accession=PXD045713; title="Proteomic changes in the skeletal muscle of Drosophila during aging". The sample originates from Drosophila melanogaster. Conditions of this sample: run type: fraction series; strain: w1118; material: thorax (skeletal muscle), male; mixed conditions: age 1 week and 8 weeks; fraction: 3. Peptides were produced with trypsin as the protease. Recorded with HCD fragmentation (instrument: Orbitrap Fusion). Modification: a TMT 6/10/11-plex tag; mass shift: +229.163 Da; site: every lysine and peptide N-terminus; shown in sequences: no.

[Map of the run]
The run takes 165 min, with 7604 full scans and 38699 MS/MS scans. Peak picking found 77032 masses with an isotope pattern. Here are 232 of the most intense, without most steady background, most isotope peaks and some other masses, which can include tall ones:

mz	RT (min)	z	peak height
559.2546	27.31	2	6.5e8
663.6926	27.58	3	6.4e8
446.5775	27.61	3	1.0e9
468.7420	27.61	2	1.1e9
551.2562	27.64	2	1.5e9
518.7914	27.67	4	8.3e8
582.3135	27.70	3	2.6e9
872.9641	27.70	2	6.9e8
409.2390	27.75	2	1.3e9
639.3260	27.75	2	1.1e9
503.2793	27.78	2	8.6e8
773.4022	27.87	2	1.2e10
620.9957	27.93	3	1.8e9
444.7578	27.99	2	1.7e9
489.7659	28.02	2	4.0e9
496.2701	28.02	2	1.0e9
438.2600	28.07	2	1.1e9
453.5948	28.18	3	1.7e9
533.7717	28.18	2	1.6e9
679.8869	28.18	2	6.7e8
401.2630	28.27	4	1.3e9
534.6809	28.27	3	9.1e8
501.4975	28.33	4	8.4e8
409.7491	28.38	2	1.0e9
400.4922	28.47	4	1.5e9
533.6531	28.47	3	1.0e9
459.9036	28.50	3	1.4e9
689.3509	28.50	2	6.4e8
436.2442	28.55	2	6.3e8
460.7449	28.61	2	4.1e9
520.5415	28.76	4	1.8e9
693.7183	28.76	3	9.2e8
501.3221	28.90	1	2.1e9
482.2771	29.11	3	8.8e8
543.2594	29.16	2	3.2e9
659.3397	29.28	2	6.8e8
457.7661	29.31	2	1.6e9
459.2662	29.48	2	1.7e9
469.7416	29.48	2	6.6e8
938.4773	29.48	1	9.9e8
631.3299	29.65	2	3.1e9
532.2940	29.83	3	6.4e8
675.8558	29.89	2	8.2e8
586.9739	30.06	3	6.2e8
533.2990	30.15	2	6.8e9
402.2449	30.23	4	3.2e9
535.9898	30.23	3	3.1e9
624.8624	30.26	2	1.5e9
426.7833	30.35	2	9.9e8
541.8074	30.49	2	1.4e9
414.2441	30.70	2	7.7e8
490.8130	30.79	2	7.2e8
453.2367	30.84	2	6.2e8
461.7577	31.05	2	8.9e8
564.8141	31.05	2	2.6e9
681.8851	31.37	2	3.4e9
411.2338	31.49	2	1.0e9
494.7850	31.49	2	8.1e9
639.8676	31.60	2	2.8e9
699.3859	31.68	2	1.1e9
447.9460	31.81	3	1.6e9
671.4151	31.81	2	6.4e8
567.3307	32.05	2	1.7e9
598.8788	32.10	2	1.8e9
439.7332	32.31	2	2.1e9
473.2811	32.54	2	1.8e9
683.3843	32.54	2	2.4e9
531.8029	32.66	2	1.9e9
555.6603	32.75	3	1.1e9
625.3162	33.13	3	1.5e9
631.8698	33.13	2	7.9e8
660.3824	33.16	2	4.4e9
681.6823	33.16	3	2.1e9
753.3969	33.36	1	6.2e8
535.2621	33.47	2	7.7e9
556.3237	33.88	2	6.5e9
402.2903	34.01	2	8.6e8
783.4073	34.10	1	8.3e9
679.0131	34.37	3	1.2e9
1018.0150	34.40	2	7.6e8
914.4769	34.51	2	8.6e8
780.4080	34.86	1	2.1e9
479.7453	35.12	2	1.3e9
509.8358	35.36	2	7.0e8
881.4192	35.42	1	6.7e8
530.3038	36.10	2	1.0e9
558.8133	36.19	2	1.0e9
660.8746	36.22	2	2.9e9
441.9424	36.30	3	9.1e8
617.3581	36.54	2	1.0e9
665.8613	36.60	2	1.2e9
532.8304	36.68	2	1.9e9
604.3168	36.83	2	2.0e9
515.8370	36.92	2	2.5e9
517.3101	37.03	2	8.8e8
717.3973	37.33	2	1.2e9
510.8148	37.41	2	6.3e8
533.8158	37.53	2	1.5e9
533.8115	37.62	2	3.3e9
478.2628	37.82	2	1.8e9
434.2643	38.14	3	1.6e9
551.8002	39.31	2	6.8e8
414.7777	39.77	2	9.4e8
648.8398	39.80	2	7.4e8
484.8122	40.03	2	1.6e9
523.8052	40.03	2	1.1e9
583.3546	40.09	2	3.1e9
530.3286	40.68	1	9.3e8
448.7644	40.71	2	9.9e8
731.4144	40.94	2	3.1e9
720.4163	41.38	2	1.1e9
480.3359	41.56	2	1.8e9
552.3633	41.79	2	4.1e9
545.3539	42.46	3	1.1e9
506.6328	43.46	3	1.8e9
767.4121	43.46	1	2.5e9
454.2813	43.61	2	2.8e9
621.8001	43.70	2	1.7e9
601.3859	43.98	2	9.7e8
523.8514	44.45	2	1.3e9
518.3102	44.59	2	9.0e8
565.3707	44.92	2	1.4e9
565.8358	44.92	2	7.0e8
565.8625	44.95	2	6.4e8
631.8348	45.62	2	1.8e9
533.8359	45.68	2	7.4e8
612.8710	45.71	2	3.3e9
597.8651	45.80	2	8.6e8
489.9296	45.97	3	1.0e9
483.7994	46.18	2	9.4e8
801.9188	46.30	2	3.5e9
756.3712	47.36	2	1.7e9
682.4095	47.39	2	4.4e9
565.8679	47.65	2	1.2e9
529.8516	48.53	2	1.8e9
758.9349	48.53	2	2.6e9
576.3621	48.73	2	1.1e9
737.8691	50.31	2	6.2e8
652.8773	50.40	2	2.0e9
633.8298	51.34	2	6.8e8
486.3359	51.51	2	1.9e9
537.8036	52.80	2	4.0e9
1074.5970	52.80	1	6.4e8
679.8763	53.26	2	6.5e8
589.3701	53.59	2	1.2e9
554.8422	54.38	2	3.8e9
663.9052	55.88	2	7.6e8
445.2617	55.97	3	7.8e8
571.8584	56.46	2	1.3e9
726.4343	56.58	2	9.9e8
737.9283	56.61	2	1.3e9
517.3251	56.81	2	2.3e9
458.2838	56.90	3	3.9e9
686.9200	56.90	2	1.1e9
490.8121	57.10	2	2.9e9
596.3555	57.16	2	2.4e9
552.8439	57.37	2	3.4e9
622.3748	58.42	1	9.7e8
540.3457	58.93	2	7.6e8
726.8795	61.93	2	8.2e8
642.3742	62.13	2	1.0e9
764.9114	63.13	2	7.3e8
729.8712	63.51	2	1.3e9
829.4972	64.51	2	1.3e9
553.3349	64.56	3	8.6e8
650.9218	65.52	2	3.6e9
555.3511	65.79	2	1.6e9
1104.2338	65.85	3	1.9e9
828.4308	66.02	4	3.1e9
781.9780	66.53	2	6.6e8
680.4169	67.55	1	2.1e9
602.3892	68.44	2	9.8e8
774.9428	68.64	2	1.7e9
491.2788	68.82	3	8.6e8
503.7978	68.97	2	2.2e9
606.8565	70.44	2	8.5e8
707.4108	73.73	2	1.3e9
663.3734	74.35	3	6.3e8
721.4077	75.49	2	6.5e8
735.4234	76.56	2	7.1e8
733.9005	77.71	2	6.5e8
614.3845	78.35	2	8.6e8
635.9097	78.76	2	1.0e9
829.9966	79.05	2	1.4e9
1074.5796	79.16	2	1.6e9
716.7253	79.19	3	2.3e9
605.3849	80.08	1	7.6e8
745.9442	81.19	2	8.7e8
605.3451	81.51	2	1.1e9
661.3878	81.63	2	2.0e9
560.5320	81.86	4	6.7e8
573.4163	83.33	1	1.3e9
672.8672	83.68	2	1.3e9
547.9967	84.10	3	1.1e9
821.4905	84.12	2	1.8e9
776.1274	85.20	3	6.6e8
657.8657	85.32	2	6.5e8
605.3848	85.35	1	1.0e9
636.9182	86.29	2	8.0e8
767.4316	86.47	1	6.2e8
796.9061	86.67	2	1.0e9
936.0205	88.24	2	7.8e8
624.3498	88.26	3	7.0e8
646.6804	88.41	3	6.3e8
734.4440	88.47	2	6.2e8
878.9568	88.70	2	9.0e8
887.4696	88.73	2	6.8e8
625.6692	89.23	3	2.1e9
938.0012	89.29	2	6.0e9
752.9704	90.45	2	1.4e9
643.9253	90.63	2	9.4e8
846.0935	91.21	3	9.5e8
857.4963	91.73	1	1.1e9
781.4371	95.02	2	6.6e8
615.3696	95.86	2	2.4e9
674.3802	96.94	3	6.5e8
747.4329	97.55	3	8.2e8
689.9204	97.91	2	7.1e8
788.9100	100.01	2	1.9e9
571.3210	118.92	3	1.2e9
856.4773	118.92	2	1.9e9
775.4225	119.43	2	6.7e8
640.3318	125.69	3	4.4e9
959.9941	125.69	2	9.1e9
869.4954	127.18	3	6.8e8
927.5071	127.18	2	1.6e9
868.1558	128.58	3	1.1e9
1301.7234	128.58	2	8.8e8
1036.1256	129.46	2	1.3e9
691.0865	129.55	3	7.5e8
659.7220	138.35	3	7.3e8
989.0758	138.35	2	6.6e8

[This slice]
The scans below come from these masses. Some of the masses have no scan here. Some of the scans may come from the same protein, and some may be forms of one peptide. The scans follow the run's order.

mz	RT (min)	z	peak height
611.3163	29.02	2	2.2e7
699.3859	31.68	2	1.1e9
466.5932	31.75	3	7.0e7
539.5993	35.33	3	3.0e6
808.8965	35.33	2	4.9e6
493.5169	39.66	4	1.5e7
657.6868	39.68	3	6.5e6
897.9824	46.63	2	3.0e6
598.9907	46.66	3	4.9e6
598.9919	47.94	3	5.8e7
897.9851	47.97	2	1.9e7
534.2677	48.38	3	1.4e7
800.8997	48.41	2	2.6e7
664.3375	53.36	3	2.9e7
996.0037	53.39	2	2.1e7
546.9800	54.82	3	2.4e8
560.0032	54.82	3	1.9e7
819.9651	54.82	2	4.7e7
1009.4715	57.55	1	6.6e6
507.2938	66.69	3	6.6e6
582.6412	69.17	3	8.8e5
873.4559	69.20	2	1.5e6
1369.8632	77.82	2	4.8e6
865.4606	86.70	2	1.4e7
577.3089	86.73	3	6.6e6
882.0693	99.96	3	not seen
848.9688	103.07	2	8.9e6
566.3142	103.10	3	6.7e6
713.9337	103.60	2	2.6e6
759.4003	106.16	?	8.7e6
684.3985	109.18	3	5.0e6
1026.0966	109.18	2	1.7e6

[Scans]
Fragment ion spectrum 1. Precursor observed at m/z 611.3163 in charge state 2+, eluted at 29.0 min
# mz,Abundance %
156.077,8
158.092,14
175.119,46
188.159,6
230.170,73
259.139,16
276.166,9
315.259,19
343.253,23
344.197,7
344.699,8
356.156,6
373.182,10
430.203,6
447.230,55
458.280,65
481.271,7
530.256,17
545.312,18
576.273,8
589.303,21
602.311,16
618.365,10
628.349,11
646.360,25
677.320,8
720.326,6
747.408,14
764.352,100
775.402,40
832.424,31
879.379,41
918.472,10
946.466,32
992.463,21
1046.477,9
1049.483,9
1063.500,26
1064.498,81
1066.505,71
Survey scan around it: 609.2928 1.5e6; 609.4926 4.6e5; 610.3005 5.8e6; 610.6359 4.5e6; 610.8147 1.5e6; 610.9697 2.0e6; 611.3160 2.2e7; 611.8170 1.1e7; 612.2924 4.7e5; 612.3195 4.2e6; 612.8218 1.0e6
Top hit: LDSTEGNTR
Estimated confidence: almost certain, 99%
Protein: Alpha-mannosidase (LManII, Q8IPB7)
Fragment matches:
158.09  y1-NH3
175.12  y1
230.17  intact tag
259.14  y2-NH3
276.17  y2
315.26  a1
343.25  b1
373.18  y3-NH3
430.20  y4-NH3
447.23  y4
458.28  b2
545.31  b3
576.27  y5
602.31  precursor-H2O++
618.37  a4
628.35  b4-H2O
646.36  b4
677.32  y6
747.41  a5
764.35  y7
775.40  b5
832.42  b6
879.38  y8
918.47  a7
946.47  b7

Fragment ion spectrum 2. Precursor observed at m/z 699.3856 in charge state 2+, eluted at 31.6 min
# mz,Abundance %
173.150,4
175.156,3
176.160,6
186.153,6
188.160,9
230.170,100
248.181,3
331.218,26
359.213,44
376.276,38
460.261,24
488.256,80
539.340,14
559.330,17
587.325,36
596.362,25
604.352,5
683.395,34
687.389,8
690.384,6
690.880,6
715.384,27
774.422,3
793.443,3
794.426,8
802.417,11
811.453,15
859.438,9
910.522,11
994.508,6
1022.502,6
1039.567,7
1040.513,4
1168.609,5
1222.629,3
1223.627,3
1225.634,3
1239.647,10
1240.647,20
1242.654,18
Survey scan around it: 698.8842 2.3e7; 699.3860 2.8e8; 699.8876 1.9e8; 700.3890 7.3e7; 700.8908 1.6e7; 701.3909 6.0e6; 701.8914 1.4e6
Top hit: EEVQSGYK
Estimated confidence: almost certain, 99%
Protein: MICOS complex subunit (Mic26-27, Q9VEY5)
Fragment matches:
230.17  intact tag
331.22  a1
359.21  b1
376.28  y1
460.26  a2
488.26  b2
539.34  y2
559.33  a3
587.33  b3
596.36  y3
683.40  y4
687.39  a4
690.38  precursor-H2O++
690.88  precursor-NH3++
715.38  b4
774.42  a5
793.44  y5-H2O
794.43  y5-NH3
802.42  b5
811.45  y5
859.44  b6
910.52  y6
994.51  a7
1022.50  b7
1039.57  y7

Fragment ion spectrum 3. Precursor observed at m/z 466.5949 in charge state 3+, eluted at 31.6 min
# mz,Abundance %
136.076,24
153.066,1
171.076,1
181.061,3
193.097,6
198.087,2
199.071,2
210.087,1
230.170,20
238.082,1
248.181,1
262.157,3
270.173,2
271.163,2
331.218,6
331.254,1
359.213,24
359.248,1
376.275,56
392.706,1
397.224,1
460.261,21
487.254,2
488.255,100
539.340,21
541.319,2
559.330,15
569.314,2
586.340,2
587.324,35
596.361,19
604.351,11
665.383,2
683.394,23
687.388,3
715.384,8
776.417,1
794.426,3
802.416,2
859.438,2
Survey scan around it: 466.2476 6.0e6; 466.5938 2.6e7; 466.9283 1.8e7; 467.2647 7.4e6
The same neutral mass as scan 2, at another charge and at about the same time. The peaks in common include that scan's b3, b4, b5, b6, y1, y2, y3 and y4.
Top hit: EEVQSGYK
Estimated confidence: almost certain, 99%
Protein: MICOS complex subunit (Mic26-27, Q9VEY5)
Fragment matches:
136.08  immonium Y
230.17  intact tag
270.17  y2++
331.22  a1
359.21  b1
359.25  y1-NH3
376.28  y1
397.22  y5-H2O++
460.26  a2
488.26  b2
539.34  y2
559.33  a3
569.31  b3-H2O
587.32  b3
596.36  y3
665.38  y4-H2O
683.39  y4
687.39  a4
715.38  b4
794.43  y5-NH3
802.42  b5
859.44  b6

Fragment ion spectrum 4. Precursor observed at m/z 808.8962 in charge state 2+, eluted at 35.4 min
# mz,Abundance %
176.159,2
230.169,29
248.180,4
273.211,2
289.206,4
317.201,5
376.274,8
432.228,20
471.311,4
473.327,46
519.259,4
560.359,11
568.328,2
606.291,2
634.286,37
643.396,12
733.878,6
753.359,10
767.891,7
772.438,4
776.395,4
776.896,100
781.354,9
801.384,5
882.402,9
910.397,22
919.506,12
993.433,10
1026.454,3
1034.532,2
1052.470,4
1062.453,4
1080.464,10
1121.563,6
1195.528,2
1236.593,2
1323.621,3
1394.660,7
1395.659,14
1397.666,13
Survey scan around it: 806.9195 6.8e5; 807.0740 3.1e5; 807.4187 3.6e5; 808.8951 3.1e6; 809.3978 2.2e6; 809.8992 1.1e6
Top hit: SDSDFEM(ox)SPK
Estimated confidence: almost certain, 99%
Protein: 3',5'-cyclic-AMP phosphodiesterase, isoform I (dnc, Q9W4T4)
Fragment matches:
230.17  intact tag
289.21  a1
317.20  b1
376.27  y1
432.23  b2
473.33  y2
519.26  b3
560.36  y3
606.29  a4
634.29  b4
643.40  y4-CH4SO
753.36  a5
772.44  y5-CH4SO
776.90  precursor-CH4SO++
781.35  b5
882.40  a6
910.40  b6
919.51  y6-CH4SO
993.43  b7-CH4SO
1034.53  y7-CH4SO
1080.46  b8-CH4SO
1121.56  y8-CH4SO
1236.59  y9-CH4SO

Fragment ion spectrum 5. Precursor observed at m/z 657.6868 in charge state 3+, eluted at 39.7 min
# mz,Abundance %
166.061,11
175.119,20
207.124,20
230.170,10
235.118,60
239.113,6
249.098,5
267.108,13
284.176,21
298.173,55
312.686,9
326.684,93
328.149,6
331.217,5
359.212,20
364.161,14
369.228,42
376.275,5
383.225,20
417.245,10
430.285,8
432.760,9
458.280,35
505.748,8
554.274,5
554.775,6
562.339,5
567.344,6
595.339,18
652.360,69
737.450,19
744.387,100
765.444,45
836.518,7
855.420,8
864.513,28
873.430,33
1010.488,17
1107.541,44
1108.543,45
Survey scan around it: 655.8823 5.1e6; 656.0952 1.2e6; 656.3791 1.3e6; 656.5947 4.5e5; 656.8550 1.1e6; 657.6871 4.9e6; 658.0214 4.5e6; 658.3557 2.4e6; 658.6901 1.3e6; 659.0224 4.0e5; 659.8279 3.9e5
Top hit: EVHGIVPHEPTELER
Estimated confidence: almost certain, 99%
Protein: Transporter (Dmel\CG10804, B7Z122)
Fragment matches:
175.12  y1
207.12  internal-PH-CO
230.17  intact tag
235.12  internal-PH
239.11  internal-HE-CO
249.10  internal-HE-H2O
267.11  internal-HE
298.17  b3++
326.68  b4++
328.15  internal-EPT
331.22  a1
359.21  b1
364.16  internal-PHE
383.23  b5++
417.25  y3
430.29  a2
432.76  b6++
458.28  b2
505.75  y8++
554.27  y9++
554.78  y9++ M+1
567.34  a3
595.34  b3
652.36  b4
737.45  a5
744.39  y6
765.44  b5
836.52  a6
855.42  y7-H2O
864.51  b6
873.43  y7
1010.49  y8
1107.54  y9
1108.54  y9 M+1

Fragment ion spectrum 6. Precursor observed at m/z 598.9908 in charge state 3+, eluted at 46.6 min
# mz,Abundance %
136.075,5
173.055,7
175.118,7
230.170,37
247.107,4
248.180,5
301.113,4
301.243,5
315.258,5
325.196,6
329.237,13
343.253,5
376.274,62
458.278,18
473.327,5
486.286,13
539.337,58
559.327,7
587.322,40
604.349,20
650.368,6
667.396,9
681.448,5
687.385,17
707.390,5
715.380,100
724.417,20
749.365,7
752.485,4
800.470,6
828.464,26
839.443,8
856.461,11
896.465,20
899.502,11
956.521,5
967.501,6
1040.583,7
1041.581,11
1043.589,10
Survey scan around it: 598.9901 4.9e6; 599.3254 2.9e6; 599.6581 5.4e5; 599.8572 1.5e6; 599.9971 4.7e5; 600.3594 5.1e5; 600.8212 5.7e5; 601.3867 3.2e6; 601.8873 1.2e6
Top hit: VEEQLAGDGQYK
Estimated confidence: almost certain, 99%
Protein: Glycine--tRNA ligase (GlyRS, Q9VUK8)
Fragment matches:
136.08  immonium Y
173.06  internal-GD
230.17  intact tag
301.11  internal-DGQ
301.24  a1
329.24  b1
376.27  y1
458.28  b2
539.34  y2
559.33  a3
587.32  b3
650.37  y3-NH3
667.40  y3
687.39  a4
707.39  y4-NH3
715.38  b4
724.42  y4
800.47  a5
828.46  b5
839.44  y5
896.47  y6
899.50  b6
956.52  b7
967.50  y7

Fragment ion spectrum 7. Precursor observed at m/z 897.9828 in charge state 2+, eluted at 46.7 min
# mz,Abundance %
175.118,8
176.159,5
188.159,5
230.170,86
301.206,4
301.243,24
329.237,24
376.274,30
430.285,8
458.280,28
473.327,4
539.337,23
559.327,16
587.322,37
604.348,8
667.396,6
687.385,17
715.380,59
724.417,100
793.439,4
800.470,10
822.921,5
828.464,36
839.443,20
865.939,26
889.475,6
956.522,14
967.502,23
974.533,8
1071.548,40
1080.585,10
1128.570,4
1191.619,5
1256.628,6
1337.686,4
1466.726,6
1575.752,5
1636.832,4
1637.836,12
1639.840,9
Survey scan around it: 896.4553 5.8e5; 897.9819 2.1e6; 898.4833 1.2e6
Same neutral mass as scan 6, at another charge and at about the same time. The peaks in common include scan 6's b5, b7, y1, y2, y3, y4, y5 and y7.
Top hit: VEEQLAGDGQYK
Estimated confidence: almost certain, 99%
Protein: Glycine--tRNA ligase (GlyRS, Q9VUK8)
Fragment matches:
230.17  intact tag
301.24  a1
329.24  b1
376.27  y1
430.29  a2
458.28  b2
539.34  y2
559.33  a3
587.32  b3
667.40  y3
687.39  a4
715.38  b4
724.42  y4
800.47  a5
828.46  b5
839.44  y5
889.48  precursor-NH3++
956.52  b7
967.50  y7
1071.55  b8
1080.59  y8
1128.57  b9
1191.62  y9-NH3
1256.63  b10
1337.69  y10
1466.73  y11

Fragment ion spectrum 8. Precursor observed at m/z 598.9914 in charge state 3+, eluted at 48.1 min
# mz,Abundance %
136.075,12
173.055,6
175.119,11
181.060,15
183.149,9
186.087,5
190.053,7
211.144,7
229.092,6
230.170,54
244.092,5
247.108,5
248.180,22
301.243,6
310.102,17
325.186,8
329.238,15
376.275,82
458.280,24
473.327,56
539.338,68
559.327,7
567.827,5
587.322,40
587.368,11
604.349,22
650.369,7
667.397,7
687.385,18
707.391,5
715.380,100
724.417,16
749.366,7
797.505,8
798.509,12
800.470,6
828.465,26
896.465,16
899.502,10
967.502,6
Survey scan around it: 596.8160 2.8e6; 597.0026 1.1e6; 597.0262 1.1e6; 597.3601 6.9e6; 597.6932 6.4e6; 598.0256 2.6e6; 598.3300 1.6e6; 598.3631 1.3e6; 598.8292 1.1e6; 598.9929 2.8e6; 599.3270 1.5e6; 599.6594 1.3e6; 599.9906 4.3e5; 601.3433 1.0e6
Same neutral mass as scan 7, in a different charge state. Recurring here: that scan's b3, b4, b5, y1, y2, y3, y4 and y7.
Top hit: VEEQLAGDGQYK
Estimated confidence: almost certain, 99%
Protein: Glycine--tRNA ligase (GlyRS, Q9VUK8)
Fragment matches:
136.08  immonium Y
173.06  internal-GD
186.09  internal-GQ
230.17  intact tag
244.09  internal-AGD
301.24  a1
329.24  b1
376.28  y1
458.28  b2
539.34  y2
559.33  a3
587.32  b3
650.37  y3-NH3
667.40  y3
687.39  a4
707.39  y4-NH3
715.38  b4
724.42  y4
800.47  a5
828.47  b5
896.47  y6
899.50  b6
967.50  y7

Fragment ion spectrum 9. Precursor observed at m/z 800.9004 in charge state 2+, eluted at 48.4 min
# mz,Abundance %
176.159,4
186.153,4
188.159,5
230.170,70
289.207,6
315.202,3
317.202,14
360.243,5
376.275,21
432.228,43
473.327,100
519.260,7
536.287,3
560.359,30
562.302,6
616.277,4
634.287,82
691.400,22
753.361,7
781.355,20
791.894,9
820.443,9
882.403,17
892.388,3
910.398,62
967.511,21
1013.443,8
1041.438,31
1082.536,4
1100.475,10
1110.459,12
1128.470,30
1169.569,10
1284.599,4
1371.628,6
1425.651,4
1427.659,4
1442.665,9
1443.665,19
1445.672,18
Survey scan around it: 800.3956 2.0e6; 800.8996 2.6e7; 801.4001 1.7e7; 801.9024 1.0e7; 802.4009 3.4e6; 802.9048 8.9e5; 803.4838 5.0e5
Compared with scan 4, the neutral mass is about 15.99 Da lighter. Shared peaks include scan 4's b2, b3, b4, b5, b6, y1, y2 and y3.
Top hit: SDSDFEMSPK
Estimated confidence: almost certain, 99%
Protein: 3',5'-cyclic-AMP phosphodiesterase, isoform I (dnc, Q9W4T4)
Fragment matches:
230.17  intact tag
289.21  a1
317.20  b1
376.28  y1
432.23  b2
473.33  y2
519.26  b3
560.36  y3
616.28  b4-H2O
634.29  b4
691.40  y4
753.36  a5
781.36  b5
791.89  precursor-H2O++
820.44  y5
882.40  a6
892.39  b6-H2O
910.40  b6
967.51  y6
1013.44  a7
1041.44  b7
1082.54  y7
1100.48  a8
1110.46  b8-H2O
1128.47  b8
1169.57  y8
1284.60  y9

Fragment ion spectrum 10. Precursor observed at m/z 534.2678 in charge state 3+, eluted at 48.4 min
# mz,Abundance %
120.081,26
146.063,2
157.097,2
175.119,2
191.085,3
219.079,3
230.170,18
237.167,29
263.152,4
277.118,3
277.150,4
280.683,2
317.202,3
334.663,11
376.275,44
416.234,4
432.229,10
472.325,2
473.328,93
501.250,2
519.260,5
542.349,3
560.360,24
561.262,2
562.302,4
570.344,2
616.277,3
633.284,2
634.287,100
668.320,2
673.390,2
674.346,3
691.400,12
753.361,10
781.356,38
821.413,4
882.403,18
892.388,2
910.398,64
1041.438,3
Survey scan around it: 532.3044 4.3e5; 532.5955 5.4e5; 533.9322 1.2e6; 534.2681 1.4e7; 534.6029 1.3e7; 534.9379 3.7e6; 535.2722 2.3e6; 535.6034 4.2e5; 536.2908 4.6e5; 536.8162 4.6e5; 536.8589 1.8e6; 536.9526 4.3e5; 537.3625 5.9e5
The same neutral mass as scan 9, at another charge and at about the same time. Shared peaks include scan 9's b4, b5, b6, b7, y1, y2, y3 and y4.
Top hit: SDSDFEMSPK
Estimated confidence: almost certain, 99%
Protein: 3',5'-cyclic-AMP phosphodiesterase, isoform I (dnc, Q9W4T4)
Fragment matches:
120.08  immonium F
191.09  internal-MS-CO
219.08  internal-MS
230.17  intact tag
237.17  y2++
277.12  internal-FE
280.68  y3++
317.20  b1
376.28  y1
432.23  b2
473.33  y2
501.25  b3-H2O
519.26  b3
542.35  y3-H2O
560.36  y3
616.28  b4-H2O
634.29  b4
673.39  y4-H2O
691.40  y4
753.36  a5
781.36  b5
882.40  a6
892.39  b6-H2O
910.40  b6
1041.44  b7

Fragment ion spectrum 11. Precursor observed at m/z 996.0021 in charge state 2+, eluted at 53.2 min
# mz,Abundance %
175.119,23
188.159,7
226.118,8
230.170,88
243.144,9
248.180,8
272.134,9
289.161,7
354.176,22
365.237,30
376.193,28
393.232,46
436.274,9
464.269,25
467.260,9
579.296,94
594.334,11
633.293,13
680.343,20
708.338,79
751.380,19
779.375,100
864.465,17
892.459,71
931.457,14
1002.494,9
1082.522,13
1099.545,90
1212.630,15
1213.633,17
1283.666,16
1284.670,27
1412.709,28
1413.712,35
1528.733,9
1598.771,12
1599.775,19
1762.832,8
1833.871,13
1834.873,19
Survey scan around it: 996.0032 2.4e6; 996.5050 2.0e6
Top hit: YADEALPAGQLGAESNR
Estimated confidence: almost certain, 99%
Protein: Alpha-mannosidase (LManII, Q8IPB7)
Fragment matches:
175.12  y1
226.12  internal-PAG
230.17  intact tag
272.13  y2-NH3
289.16  y2
354.18  internal-PAGQ
365.24  a1
376.19  y3
393.23  b1
436.27  a2
464.27  b2
467.26  internal-PAGQL
579.30  b3
633.29  y6
680.34  a4
708.34  b4
751.38  a5
779.38  b5
864.47  a6
892.46  b6
931.46  y9
1002.49  y10
1082.52  y11-NH3
1099.55  y11
1212.63  y12
1213.63  y12 M+1
1283.67  y13
1412.71  y14
1413.71  y14 M+1
1598.77  y16
1599.78  y16 M+1

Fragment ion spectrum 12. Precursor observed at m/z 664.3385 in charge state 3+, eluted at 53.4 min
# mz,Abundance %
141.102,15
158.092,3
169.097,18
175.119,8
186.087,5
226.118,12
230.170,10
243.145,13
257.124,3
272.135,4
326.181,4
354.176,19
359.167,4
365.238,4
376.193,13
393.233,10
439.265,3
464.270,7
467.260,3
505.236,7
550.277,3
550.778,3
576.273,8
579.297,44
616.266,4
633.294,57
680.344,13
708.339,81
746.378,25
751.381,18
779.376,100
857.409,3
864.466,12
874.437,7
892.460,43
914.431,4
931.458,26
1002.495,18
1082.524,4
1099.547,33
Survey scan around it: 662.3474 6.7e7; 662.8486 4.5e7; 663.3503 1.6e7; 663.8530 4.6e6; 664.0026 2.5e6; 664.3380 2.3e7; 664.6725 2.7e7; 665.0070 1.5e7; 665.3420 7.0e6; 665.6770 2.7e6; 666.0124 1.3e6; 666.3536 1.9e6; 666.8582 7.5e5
Same neutral mass as scan 11, in a different charge state and at about the same time. Recurring here: scan 11's b5, b6, y1, y3, y6, y9, y10 and y11.
Top hit: YADEALPAGQLGAESNR
Estimated confidence: almost certain, 99%
Protein: Alpha-mannosidase (LManII, Q8IPB7)
Fragment matches:
141.10  internal-PA-CO
158.09  y1-NH3
169.10  internal-PA
175.12  y1
186.09  internal-GQ
226.12  internal-PAG
230.17  intact tag
257.12  internal-AGQ
272.14  y2-NH3
354.18  internal-PAGQ
359.17  y3-NH3
365.24  a1
376.19  y3
393.23  b1
464.27  b2
467.26  internal-PAGQL
505.24  y4
550.28  y11++
550.78  y11++ M+1
576.27  y5
579.30  b3
616.27  y6-NH3
633.29  y6
680.34  a4
708.34  b4
746.38  y7
751.38  a5
779.38  b5
857.41  y8-NH3
864.47  a6
874.44  y8
892.46  b6
914.43  y9-NH3
931.46  y9
1002.50  y10
1082.52  y11-NH3
1099.55  y11

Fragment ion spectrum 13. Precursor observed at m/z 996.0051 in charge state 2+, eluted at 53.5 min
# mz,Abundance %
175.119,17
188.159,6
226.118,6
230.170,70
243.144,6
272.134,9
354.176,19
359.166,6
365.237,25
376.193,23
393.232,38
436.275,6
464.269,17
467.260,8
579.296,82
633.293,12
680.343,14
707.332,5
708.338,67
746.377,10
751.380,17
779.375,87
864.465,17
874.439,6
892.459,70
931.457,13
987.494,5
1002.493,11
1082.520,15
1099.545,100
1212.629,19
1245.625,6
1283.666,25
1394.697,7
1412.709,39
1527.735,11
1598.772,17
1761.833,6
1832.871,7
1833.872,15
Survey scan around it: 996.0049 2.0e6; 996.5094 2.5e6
Same neutral mass as scan 12, in a different charge state and at about the same time. Shared peaks include that scan's y1, y3, y6, y7, y8, y9, y10 and y11.
Top hit: YADEALPAGQLGAESNR
Estimated confidence: almost certain, 99%
Protein: Alpha-mannosidase (LManII, Q8IPB7)
Fragment matches:
175.12  y1
226.12  internal-PAG
230.17  intact tag
272.13  y2-NH3
354.18  internal-PAGQ
359.17  y3-NH3
365.24  a1
376.19  y3
393.23  b1
436.28  a2
464.27  b2
467.26  internal-PAGQL
579.30  b3
633.29  y6
680.34  a4
708.34  b4
746.38  y7
751.38  a5
779.38  b5
864.47  a6
874.44  y8
892.46  b6
931.46  y9
987.49  precursor-NH3++
1002.49  y10
1082.52  y11-NH3
1099.55  y11
1212.63  y12
1245.63  b10
1283.67  y13
1394.70  y14-H2O
1412.71  y14
1527.74  y15
1598.77  y16

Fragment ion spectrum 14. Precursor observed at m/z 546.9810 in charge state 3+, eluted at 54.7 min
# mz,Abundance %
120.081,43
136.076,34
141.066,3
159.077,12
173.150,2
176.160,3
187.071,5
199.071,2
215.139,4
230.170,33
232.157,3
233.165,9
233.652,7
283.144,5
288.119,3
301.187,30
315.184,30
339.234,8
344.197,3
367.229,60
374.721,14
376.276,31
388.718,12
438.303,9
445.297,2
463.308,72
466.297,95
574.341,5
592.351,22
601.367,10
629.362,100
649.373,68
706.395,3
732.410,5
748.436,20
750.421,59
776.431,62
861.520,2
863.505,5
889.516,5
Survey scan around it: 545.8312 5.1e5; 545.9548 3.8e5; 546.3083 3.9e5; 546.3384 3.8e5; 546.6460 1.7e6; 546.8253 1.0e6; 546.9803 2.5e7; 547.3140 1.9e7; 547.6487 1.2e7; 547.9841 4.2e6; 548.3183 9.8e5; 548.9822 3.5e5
Top hit: HVYFITGESK
Estimated confidence: almost certain, 99%
Protein: Heat shock protein 83 (Hsp83, P02828)
Fragment matches:
120.08  immonium F
136.08  immonium Y
141.07  internal-TG-H2O
159.08  internal-TG
187.07  internal-GE
215.14  internal-IT
230.17  intact tag
232.16  y2++
233.65  b2++
288.12  internal-TGE
315.18  b3++
339.23  a1
367.23  b1
376.28  y1
388.72  b4++
438.30  a2
445.30  y2-H2O
463.31  y2
466.30  b2
574.34  y3-H2O
592.35  y3
601.37  a3
629.36  b3
649.37  y4
732.41  y5-H2O
748.44  a4
750.42  y5
776.43  b4
861.52  a5
863.51  y6
889.52  b5

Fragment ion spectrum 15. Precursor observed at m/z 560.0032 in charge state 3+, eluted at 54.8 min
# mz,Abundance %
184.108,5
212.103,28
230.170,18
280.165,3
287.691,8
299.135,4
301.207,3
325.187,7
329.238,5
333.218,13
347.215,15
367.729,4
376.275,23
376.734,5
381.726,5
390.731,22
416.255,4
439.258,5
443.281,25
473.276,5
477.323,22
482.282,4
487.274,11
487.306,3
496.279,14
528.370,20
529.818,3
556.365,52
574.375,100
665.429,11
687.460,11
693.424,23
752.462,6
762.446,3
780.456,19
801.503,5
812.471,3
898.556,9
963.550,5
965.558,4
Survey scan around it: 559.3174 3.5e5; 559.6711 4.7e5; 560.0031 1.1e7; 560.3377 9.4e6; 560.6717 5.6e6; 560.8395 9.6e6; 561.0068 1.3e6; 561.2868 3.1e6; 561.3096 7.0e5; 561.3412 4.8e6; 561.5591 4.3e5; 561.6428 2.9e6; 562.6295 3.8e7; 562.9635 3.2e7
Top hit: VNLHSPNLPTK
Estimated confidence: almost certain, 99%
Protein: RE39339p (Pdpr, Q8MQN6)
Fragment matches:
184.11  internal-PN-CO
212.10  internal-PN
230.17  intact tag
287.69  y3++
299.14  internal-SPN
325.19  internal-PNL
329.24  b1
347.22  b4++
376.28  y1
381.73  b5-H2O++
390.73  b5++
439.26  b6++
443.28  b2
477.32  y2
487.27  b7-H2O++
496.28  b7++
528.37  a3
556.37  b3
574.38  y3
665.43  a4
687.46  y4
693.42  b4
752.46  a5
762.45  b5-H2O
780.46  b5
801.50  y5
898.56  y6

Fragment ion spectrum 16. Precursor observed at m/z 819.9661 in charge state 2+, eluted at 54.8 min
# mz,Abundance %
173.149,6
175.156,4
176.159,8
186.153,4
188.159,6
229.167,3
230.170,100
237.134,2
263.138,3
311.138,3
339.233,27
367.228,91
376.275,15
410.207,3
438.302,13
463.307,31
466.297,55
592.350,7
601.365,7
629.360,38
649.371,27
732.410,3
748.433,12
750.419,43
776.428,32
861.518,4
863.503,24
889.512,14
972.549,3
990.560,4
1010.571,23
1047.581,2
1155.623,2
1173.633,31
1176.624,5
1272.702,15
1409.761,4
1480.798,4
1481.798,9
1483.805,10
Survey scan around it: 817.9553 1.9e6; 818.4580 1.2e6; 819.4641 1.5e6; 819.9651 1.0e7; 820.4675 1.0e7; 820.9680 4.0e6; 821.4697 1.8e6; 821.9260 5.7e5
The same neutral mass as scan 14, at another charge and at about the same time. Recurring here: that scan's b4, b5, y1, y2, y3, y4, y5 and y6.
Top hit: HVYFITGESK
Estimated confidence: almost certain, 99%
Protein: Heat shock protein 83 (Hsp83, P02828)
Fragment matches:
230.17  intact tag
263.14  internal-VY
311.14  internal-YF
339.23  a1
367.23  b1
376.28  y1
410.21  internal-VYF
438.30  a2
463.31  y2
466.30  b2
592.35  y3
601.37  a3
629.36  b3
649.37  y4
732.41  y5-H2O
748.43  a4
750.42  y5
776.43  b4
861.52  a5
863.50  y6
889.51  b5
972.55  b6-H2O
990.56  b6
1010.57  y7
1047.58  b7
1155.62  y8-H2O
1173.63  y8
1176.62  b8
1272.70  y9

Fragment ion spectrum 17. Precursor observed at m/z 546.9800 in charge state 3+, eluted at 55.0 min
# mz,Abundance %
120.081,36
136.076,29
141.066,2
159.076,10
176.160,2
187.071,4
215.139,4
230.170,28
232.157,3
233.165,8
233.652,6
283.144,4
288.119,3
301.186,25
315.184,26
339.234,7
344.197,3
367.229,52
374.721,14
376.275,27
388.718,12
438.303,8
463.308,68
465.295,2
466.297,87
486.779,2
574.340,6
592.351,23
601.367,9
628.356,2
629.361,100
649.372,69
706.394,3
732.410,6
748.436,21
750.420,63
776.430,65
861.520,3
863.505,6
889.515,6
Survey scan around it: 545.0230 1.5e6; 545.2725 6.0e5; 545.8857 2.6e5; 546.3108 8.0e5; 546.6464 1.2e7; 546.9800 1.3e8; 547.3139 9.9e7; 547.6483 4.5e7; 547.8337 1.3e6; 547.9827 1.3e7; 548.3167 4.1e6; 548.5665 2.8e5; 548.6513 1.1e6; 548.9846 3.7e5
Same neutral mass as scan 16, at another charge and at about the same time. The peaks in common include scan 16's b4, b5, y1, y2, y3, y4, y5 and y6.
Top hit: HVYFITGESK
Estimated confidence: almost certain, 99%
Protein: Heat shock protein 83 (Hsp83, P02828)
Fragment matches:
120.08  immonium F
136.08  immonium Y
141.07  internal-TG-H2O
159.08  internal-TG
187.07  internal-GE
215.14  internal-IT
230.17  intact tag
232.16  y2++
233.65  b2++
288.12  internal-TGE
315.18  b3++
339.23  a1
367.23  b1
376.28  y1
388.72  b4++
438.30  a2
463.31  y2
466.30  b2
486.78  b6-H2O++
574.34  y3-H2O
592.35  y3
601.37  a3
629.36  b3
649.37  y4
732.41  y5-H2O
748.44  a4
750.42  y5
776.43  b4
861.52  a5
863.51  y6
889.52  b5

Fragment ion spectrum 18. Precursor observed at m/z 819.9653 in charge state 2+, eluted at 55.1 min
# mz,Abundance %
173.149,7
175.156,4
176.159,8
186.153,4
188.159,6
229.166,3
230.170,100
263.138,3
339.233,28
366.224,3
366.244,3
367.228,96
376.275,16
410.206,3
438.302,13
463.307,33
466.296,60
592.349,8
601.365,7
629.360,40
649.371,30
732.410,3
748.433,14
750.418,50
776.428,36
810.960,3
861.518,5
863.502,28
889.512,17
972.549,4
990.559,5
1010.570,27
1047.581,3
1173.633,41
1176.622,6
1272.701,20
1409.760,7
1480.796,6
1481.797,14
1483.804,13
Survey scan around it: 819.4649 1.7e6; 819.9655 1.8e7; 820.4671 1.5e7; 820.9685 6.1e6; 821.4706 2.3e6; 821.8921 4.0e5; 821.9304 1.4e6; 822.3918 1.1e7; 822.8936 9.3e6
The same precursor as scan 16 and at about the same time. Recurring here: that scan's y2, y3, y4, y5, y6, y7, y8 and y9.
Top hit: HVYFITGESK
Estimated confidence: almost certain, 99%
Protein: Heat shock protein 83 (Hsp83, P02828)
Fragment matches:
230.17  intact tag
263.14  internal-VY
339.23  a1
367.23  b1
376.28  y1
410.21  internal-VYF
438.30  a2
463.31  y2
466.30  b2
592.35  y3
601.37  a3
629.36  b3
649.37  y4
732.41  y5-H2O
748.43  a4
750.42  y5
776.43  b4
810.96  precursor-H2O++
861.52  a5
863.50  y6
889.51  b5
972.55  b6-H2O
990.56  b6
1010.57  y7
1047.58  b7
1173.63  y8
1176.62  b8
1272.70  y9

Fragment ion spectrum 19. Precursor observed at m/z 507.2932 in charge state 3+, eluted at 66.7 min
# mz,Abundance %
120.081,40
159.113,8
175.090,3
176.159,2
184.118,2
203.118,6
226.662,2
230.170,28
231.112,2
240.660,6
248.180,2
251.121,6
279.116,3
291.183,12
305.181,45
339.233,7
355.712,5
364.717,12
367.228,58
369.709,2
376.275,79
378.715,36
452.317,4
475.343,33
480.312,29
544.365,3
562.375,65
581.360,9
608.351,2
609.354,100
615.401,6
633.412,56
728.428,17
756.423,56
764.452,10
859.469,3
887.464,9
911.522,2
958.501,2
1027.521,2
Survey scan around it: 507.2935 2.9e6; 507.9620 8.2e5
Top hit: HLEFMASVK
Estimated confidence: almost certain, 99%
Protein: Kinesin light chain (Klc, P46824)
Fragment matches:
120.08  immonium F
184.12  b1++
230.17  intact tag
240.66  b2++
251.12  internal-FM-CO
279.12  internal-FM
305.18  b3++
339.23  a1
367.23  b1
369.71  b4-H2O++
376.28  y1
378.72  b4++
452.32  a2
475.34  y2
480.31  b2
544.37  y3-H2O
562.38  y3
581.36  a3
609.35  b3
615.40  y4-H2O
633.41  y4
728.43  a4
756.42  b4
764.45  y5
859.47  a5
887.46  b5
911.52  y6
958.50  b6
1027.52  b7-H2O

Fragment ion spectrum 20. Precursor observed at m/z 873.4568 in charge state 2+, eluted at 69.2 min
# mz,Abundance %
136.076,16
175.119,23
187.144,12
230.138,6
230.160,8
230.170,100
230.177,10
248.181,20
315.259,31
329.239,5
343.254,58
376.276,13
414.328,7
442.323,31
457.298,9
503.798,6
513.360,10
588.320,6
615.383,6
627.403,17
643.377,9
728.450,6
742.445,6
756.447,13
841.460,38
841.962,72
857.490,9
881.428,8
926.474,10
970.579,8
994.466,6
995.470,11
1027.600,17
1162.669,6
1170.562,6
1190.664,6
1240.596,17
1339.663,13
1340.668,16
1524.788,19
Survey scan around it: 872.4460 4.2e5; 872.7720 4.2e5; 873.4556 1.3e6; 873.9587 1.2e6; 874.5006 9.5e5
Top hit: LVANETLGYYM(ox)AR
Estimated confidence: almost certain, 99%
Protein: Glycine--tRNA ligase (GlyRS, Q9VUK8)
Fragment matches:
136.08  immonium Y
175.12  y1
230.17  intact tag
315.26  a1
343.25  b1
414.33  a2
442.32  b2
513.36  b3
627.40  b4
728.45  a5
756.45  b5
841.46  precursor-CH4SO++
841.96  precursor-CH4SO++ M+1
857.49  b6
926.47  y8-CH4SO
970.58  b7
1027.60  b8
1162.67  a9
1190.66  b9
1240.60  y11-CH4SO
1339.66  y12-CH4SO
1340.67  y12-CH4SO M+1

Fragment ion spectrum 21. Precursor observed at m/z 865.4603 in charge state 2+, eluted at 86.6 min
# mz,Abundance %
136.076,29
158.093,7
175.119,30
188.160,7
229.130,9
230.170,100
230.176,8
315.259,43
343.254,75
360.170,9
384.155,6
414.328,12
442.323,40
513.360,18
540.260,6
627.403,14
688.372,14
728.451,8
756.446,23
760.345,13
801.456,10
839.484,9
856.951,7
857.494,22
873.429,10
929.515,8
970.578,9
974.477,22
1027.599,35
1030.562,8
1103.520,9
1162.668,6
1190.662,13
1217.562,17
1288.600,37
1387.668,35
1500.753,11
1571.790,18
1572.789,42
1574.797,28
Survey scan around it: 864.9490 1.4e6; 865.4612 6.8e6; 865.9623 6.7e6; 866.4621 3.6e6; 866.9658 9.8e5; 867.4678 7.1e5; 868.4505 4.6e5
Against scan 20, the neutral mass is about 15.99 Da lighter. The peaks in common include scan 20's b3, b4, b5, b6, b7, b8, b9 and y1.
Top hit: LVANETLGYYMAR
Estimated confidence: almost certain, 99%
Protein: Glycine--tRNA ligase (GlyRS, Q9VUK8)
Fragment matches:
136.08  immonium Y
158.09  y1-NH3
175.12  y1
229.13  y2-NH3
230.17  intact tag
315.26  a1
343.25  b1
360.17  y3-NH3
384.16  internal-GYY
414.33  a2
442.32  b2
513.36  b3
540.26  y4
627.40  b4
728.45  a5
756.45  b5
760.35  y6
839.48  b6-H2O
856.95  precursor-NH3++
857.49  b6
873.43  y7
970.58  b7
974.48  y8
1027.60  b8
1103.52  y9
1162.67  a9
1190.66  b9
1217.56  y10
1288.60  y11
1387.67  y12

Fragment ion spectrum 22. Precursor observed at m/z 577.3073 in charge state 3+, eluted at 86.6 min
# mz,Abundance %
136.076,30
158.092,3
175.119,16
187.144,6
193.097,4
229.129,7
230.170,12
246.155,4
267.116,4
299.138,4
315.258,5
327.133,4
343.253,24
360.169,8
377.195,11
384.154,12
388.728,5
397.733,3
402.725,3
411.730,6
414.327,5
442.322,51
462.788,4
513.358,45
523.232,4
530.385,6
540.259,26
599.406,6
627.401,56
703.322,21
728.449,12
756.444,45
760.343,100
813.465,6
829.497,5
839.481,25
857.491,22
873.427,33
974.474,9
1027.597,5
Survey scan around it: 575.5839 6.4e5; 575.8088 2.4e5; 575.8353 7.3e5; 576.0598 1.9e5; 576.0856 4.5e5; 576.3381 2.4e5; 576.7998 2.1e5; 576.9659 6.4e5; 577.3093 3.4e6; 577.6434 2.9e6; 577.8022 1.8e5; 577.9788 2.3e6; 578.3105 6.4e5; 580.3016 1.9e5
The same neutral mass as scan 21, in a different charge state and at about the same time. Shared peaks include scan 21's b5, b6, b8, y1, y4, y6, y7 and y8.
Top hit: LVANETLGYYMAR
Estimated confidence: almost certain, 99%
Protein: Glycine--tRNA ligase (GlyRS, Q9VUK8)
Fragment matches:
136.08  immonium Y
158.09  y1-NH3
175.12  y1
229.13  y2-NH3
230.17  intact tag
246.16  y2
299.14  internal-YY-CO
315.26  a1
327.13  internal-YY
343.25  b1
360.17  y3-NH3
377.20  y3
384.15  internal-GYY
414.33  a2
442.32  b2
513.36  b3
523.23  y4-NH3
540.26  y4
599.41  a4
627.40  b4
703.32  y5
728.45  a5
756.44  b5
760.34  y6
829.50  a6
839.48  b6-H2O
857.49  b6
873.43  y7
974.47  y8
1027.60  b8

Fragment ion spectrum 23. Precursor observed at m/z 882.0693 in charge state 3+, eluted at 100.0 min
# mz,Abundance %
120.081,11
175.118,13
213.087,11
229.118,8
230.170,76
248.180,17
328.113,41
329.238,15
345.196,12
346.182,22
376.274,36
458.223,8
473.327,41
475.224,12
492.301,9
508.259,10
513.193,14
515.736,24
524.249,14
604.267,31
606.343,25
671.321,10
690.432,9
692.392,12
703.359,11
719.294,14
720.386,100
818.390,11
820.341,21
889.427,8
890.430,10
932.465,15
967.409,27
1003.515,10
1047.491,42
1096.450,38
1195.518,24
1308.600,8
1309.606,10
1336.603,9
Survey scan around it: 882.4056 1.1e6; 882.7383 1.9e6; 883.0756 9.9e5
Top hit: VYNNPDDMSALVEFTDEEGGGR
Estimated confidence: almost certain, 99%
Protein: Splicing factor 3A subunit 3 (noi, O46106)
Fragment matches:
120.08  immonium F
175.12  y1
213.09  internal-PD
229.12  internal-VE
230.17  intact tag
328.11  internal-PDD
329.24  b1
346.18  y4
475.22  y5
492.30  b2
604.27  y6
606.34  b3
692.39  a4
703.36  b4-NH3
719.29  y7
720.39  b4
820.34  y8
932.47  b6
967.41  y9
1047.49  b7
1096.45  y10
1195.52  y11
1308.60  y12
1309.61  y12 M+1
1336.60  b10
Likely interfering peptide: DYYFALANTVK [z=2] - y1 376.27, b2 508.26, b3 671.32, y4 690.43, b4 818.39, b5 889.43

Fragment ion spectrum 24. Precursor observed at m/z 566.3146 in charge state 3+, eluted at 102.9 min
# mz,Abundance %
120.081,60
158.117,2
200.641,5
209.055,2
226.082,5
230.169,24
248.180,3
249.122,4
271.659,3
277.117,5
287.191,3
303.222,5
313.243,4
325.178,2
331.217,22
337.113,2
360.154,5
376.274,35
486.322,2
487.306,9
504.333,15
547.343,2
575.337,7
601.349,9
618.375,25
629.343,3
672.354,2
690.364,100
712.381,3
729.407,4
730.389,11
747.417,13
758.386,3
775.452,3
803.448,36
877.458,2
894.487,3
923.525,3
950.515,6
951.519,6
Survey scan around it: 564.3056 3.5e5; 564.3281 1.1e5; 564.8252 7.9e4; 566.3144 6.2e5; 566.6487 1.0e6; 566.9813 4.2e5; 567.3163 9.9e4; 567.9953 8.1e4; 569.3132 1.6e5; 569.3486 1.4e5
Top hit: TPFDLFENQK
Estimated confidence: almost certain, 99%
Protein: Heat shock protein 83 (Hsp83, P02828)
Fragment matches:
120.08  immonium F
230.17  intact tag
249.12  internal-FE-CO
277.12  internal-FE
303.22  a1
331.22  b1
360.15  internal-PFD
376.27  y1
486.32  y2-H2O
487.31  y2-NH3
504.33  y2
547.34  a3
575.34  b3
601.35  y3-NH3
618.38  y3
672.35  b4-H2O
690.36  b4
729.41  y4-H2O
730.39  y4-NH3
747.42  y4
775.45  a5
803.45  b5
877.46  y5-NH3
894.49  y5
950.52  b6
951.52  b6 M+1

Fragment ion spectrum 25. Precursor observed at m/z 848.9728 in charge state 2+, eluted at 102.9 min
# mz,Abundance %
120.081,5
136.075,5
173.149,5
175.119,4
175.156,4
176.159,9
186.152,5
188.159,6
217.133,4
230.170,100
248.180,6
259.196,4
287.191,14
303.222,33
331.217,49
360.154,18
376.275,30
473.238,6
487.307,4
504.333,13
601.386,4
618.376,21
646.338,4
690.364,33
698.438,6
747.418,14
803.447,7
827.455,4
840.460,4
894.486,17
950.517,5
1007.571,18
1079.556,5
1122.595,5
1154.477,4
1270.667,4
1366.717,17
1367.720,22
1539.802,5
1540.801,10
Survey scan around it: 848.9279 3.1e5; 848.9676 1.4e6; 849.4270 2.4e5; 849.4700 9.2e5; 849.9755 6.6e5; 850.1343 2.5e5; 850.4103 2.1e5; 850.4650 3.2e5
The same neutral mass as scan 24, at another charge and at about the same time. Shared peaks include scan 24's b4, b5, b6, y1, y2, y3, y4 and y5.
Top hit: TPFDLFENQK
Estimated confidence: highly likely, 90%
Protein: Heat shock protein 83 (Hsp83, P02828)
Fragment matches:
120.08  immonium F
230.17  intact tag
303.22  a1
331.22  b1
360.15  internal-PFD
376.28  y1
473.24  internal-PFDL
487.31  y2-NH3
504.33  y2
618.38  y3
690.36  b4
747.42  y4
803.45  b5
840.46  precursor-NH3++
894.49  y5
950.52  b6
1007.57  y6
1079.56  b7
1122.60  y7
1366.72  y9
1367.72  y9 M+1

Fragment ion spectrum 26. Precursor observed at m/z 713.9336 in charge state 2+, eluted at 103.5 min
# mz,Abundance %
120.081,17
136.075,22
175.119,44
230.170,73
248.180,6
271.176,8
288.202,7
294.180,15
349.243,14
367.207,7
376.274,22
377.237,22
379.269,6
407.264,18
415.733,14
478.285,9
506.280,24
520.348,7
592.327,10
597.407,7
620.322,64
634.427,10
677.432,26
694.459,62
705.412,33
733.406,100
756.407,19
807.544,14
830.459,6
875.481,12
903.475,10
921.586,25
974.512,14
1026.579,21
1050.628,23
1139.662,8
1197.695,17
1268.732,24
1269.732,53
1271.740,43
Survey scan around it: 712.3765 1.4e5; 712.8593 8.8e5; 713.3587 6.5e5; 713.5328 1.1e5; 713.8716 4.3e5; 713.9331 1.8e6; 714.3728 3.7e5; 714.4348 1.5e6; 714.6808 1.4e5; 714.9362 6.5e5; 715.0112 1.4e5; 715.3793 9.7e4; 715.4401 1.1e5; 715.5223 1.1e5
Top hit: FENLPPVIIR
Estimated confidence: almost certain, 99%
Protein: Deoxyribonuclease TATDN1 (CG3308, Q95TA7)
Fragment matches:
120.08  immonium F
175.12  y1
230.17  intact tag
271.18  y2-NH3
288.20  y2
294.18  internal-PPV
349.24  a1
377.24  b1
407.26  internal-LPPV
478.29  a2
506.28  b2
520.35  internal-PPVII
592.33  a3
597.41  y5
620.32  b3
677.43  y6-NH3
694.46  y6
705.41  a4
733.41  b4
807.54  y7
830.46  b5
921.59  y8
1026.58  b7
1050.63  y9
1139.66  b8

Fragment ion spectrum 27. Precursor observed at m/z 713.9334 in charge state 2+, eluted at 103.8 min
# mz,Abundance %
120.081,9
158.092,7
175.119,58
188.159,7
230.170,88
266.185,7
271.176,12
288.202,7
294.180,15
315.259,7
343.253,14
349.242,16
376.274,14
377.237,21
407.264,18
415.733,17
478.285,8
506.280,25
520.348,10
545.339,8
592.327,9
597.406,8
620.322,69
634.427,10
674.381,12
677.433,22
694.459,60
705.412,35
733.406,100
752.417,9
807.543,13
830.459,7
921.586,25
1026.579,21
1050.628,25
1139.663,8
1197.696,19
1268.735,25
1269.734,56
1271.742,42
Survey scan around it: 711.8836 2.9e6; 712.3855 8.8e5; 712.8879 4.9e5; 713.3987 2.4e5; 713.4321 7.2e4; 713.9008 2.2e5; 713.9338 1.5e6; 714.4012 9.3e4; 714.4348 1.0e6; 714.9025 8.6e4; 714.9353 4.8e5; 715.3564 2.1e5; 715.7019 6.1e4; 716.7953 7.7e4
Same precursor as scan 26 and at about the same time. Recurring here: scan 26's b8, y1, y2, y5, y6, y7, y8 and y9.
Top hit: FENLPPVIIR
Estimated confidence: almost certain, 99%
Protein: Deoxyribonuclease TATDN1 (CG3308, Q95TA7)
Fragment matches:
120.08  immonium F
158.09  y1-NH3
175.12  y1
230.17  intact tag
271.18  y2-NH3
288.20  y2
294.18  internal-PPV
349.24  a1
377.24  b1
407.26  internal-LPPV
478.29  a2
506.28  b2
520.35  internal-PPVII
592.33  a3
597.41  y5
620.32  b3
677.43  y6-NH3
694.46  y6
705.41  a4
733.41  b4
807.54  y7
830.46  b5
921.59  y8
1026.58  b7
1050.63  y9
1139.66  b8

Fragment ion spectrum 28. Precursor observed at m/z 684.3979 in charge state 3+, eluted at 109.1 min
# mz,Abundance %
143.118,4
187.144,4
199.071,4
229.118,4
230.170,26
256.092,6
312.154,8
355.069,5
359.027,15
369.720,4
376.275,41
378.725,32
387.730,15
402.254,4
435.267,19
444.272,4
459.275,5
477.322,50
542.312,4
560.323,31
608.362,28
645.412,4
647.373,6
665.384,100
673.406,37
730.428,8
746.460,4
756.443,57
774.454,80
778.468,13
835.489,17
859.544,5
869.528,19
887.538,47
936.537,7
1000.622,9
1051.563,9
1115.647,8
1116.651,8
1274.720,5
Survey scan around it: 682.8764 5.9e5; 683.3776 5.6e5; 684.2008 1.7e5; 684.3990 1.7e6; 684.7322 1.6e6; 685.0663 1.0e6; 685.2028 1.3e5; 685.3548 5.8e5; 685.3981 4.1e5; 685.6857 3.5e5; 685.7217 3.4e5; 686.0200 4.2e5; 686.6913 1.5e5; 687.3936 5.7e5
Top hit: TAGTLTIIDTGIGMTK
Estimated confidence: almost certain, 99%
Protein: Heat shock protein 83 (Hsp83, P02828)
Fragment matches:
229.12  internal-ID
230.17  intact tag
376.28  y1
402.25  b2
459.28  b3
477.32  y2
542.31  b4-H2O
560.32  b4
608.36  y3
645.41  a5
647.37  y4-H2O
665.38  y4
673.41  b5
746.46  a6
756.44  b6-H2O
774.45  b6
778.47  y5
835.49  y6
859.54  a7
869.53  b7-H2O
887.54  b7
936.54  y7
1000.62  b8
1051.56  y8
1115.65  b9
1116.65  b9 M+1

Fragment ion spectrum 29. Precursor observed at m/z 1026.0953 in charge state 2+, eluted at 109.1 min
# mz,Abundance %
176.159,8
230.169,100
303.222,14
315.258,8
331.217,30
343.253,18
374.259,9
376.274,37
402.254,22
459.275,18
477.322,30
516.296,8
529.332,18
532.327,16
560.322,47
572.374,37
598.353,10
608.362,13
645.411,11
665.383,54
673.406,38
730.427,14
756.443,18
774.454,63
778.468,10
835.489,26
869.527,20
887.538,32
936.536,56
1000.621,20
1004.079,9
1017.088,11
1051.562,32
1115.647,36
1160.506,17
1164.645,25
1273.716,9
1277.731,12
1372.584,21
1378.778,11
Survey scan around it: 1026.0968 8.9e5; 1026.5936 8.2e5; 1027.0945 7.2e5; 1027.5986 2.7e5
Same neutral mass as scan 28, at another charge and at about the same time. Recurring here: that scan's y1, y2, y3, y4, y5, y6, y7 and y8.
Top hit: TAGTLTIIDTGIGMTK
Estimated confidence: almost certain, 99%
Protein: Heat shock protein 83 (Hsp83, P02828)
Fragment matches:
230.17  intact tag
303.22  a1
331.22  b1
374.26  a2
376.27  y1
402.25  b2
459.28  b3
477.32  y2
532.33  a4
560.32  b4
608.36  y3
645.41  a5
665.38  y4
673.41  b5
756.44  b6-H2O
774.45  b6
778.47  y5
835.49  y6
869.53  b7-H2O
887.54  b7
936.54  y7
1000.62  b8
1017.09  precursor-H2O++
1051.56  y8
1115.65  b9
1164.65  y9
1273.72  b11
1277.73  y10
1378.78  y11

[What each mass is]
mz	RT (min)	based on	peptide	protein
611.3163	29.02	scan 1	LDSTEGNTR	LManII
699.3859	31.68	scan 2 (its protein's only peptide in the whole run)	EEVQSGYK	Mic26-27 (rests on one peptide)
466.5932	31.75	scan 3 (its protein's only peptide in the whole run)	EEVQSGYK	Mic26-27 (rests on one peptide)
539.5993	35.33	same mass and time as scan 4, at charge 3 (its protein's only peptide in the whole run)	SDSDFEM(ox)SPK	dnc (rests on one peptide)
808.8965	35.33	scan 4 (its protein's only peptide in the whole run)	SDSDFEM(ox)SPK	dnc (rests on one peptide)
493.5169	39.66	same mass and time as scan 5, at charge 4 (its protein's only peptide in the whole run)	EVHGIVPHEPTELER	Transporter (B7Z122) (rests on one peptide)
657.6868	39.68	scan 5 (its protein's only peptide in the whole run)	EVHGIVPHEPTELER	Transporter (B7Z122) (rests on one peptide)
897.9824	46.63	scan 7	VEEQLAGDGQYK	GlyRS
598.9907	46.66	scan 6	VEEQLAGDGQYK	GlyRS
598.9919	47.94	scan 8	VEEQLAGDGQYK	GlyRS
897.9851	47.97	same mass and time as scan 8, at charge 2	VEEQLAGDGQYK	GlyRS
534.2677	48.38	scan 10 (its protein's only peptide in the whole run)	SDSDFEMSPK	dnc (rests on one peptide)
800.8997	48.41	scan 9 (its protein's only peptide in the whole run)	SDSDFEMSPK	dnc (rests on one peptide)
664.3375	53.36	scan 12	YADEALPAGQLGAESNR	LManII
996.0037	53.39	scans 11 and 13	YADEALPAGQLGAESNR	LManII
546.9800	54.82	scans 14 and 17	HVYFITGESK	Hsp83
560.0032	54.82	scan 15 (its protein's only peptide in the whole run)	VNLHSPNLPTK	Pdpr (rests on one peptide)
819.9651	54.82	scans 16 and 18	HVYFITGESK	Hsp83
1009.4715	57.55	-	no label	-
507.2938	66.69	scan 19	HLEFMASVK	Klc
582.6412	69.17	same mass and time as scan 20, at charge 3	LVANETLGYYM(ox)AR	GlyRS
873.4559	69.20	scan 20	LVANETLGYYM(ox)AR	GlyRS
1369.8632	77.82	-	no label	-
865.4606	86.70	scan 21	LVANETLGYYMAR	GlyRS
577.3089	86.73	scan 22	LVANETLGYYMAR	GlyRS
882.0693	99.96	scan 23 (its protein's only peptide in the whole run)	VYNNPDDMSALVEFTDEEGGGR	noi (rests on one peptide)
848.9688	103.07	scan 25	TPFDLFENQK	Hsp83
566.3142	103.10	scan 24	TPFDLFENQK	Hsp83
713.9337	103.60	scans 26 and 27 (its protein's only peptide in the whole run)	FENLPPVIIR	Deoxyribonuclease TATDN1 (Q95TA7) (rests on one peptide)
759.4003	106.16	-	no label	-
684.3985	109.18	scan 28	TAGTLTIIDTGIGMTK	Hsp83
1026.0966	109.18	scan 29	TAGTLTIIDTGIGMTK	Hsp83

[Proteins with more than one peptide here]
- Scans 1, 11, 12 and 13: 2 peptides of Alpha-mannosidase (LManII, Q8IPB7). These scans cover residues 582-590 and 1008-1024 of its 1080 residues.
- Scans 6, 7, 8, 20, 21 and 22: 2 peptides of Glycine--tRNA ligase (GlyRS, Q9VUK8). These scans cover residues 432-444 and 562-573 of its 765 residues.
- Scans 14, 16, 17, 18, 24, 25, 28 and 29: 3 peptides of Heat shock protein 83 (Hsp83, P02828). These scans cover residues 73-88, 332-341 and 475-484 of its 717 residues.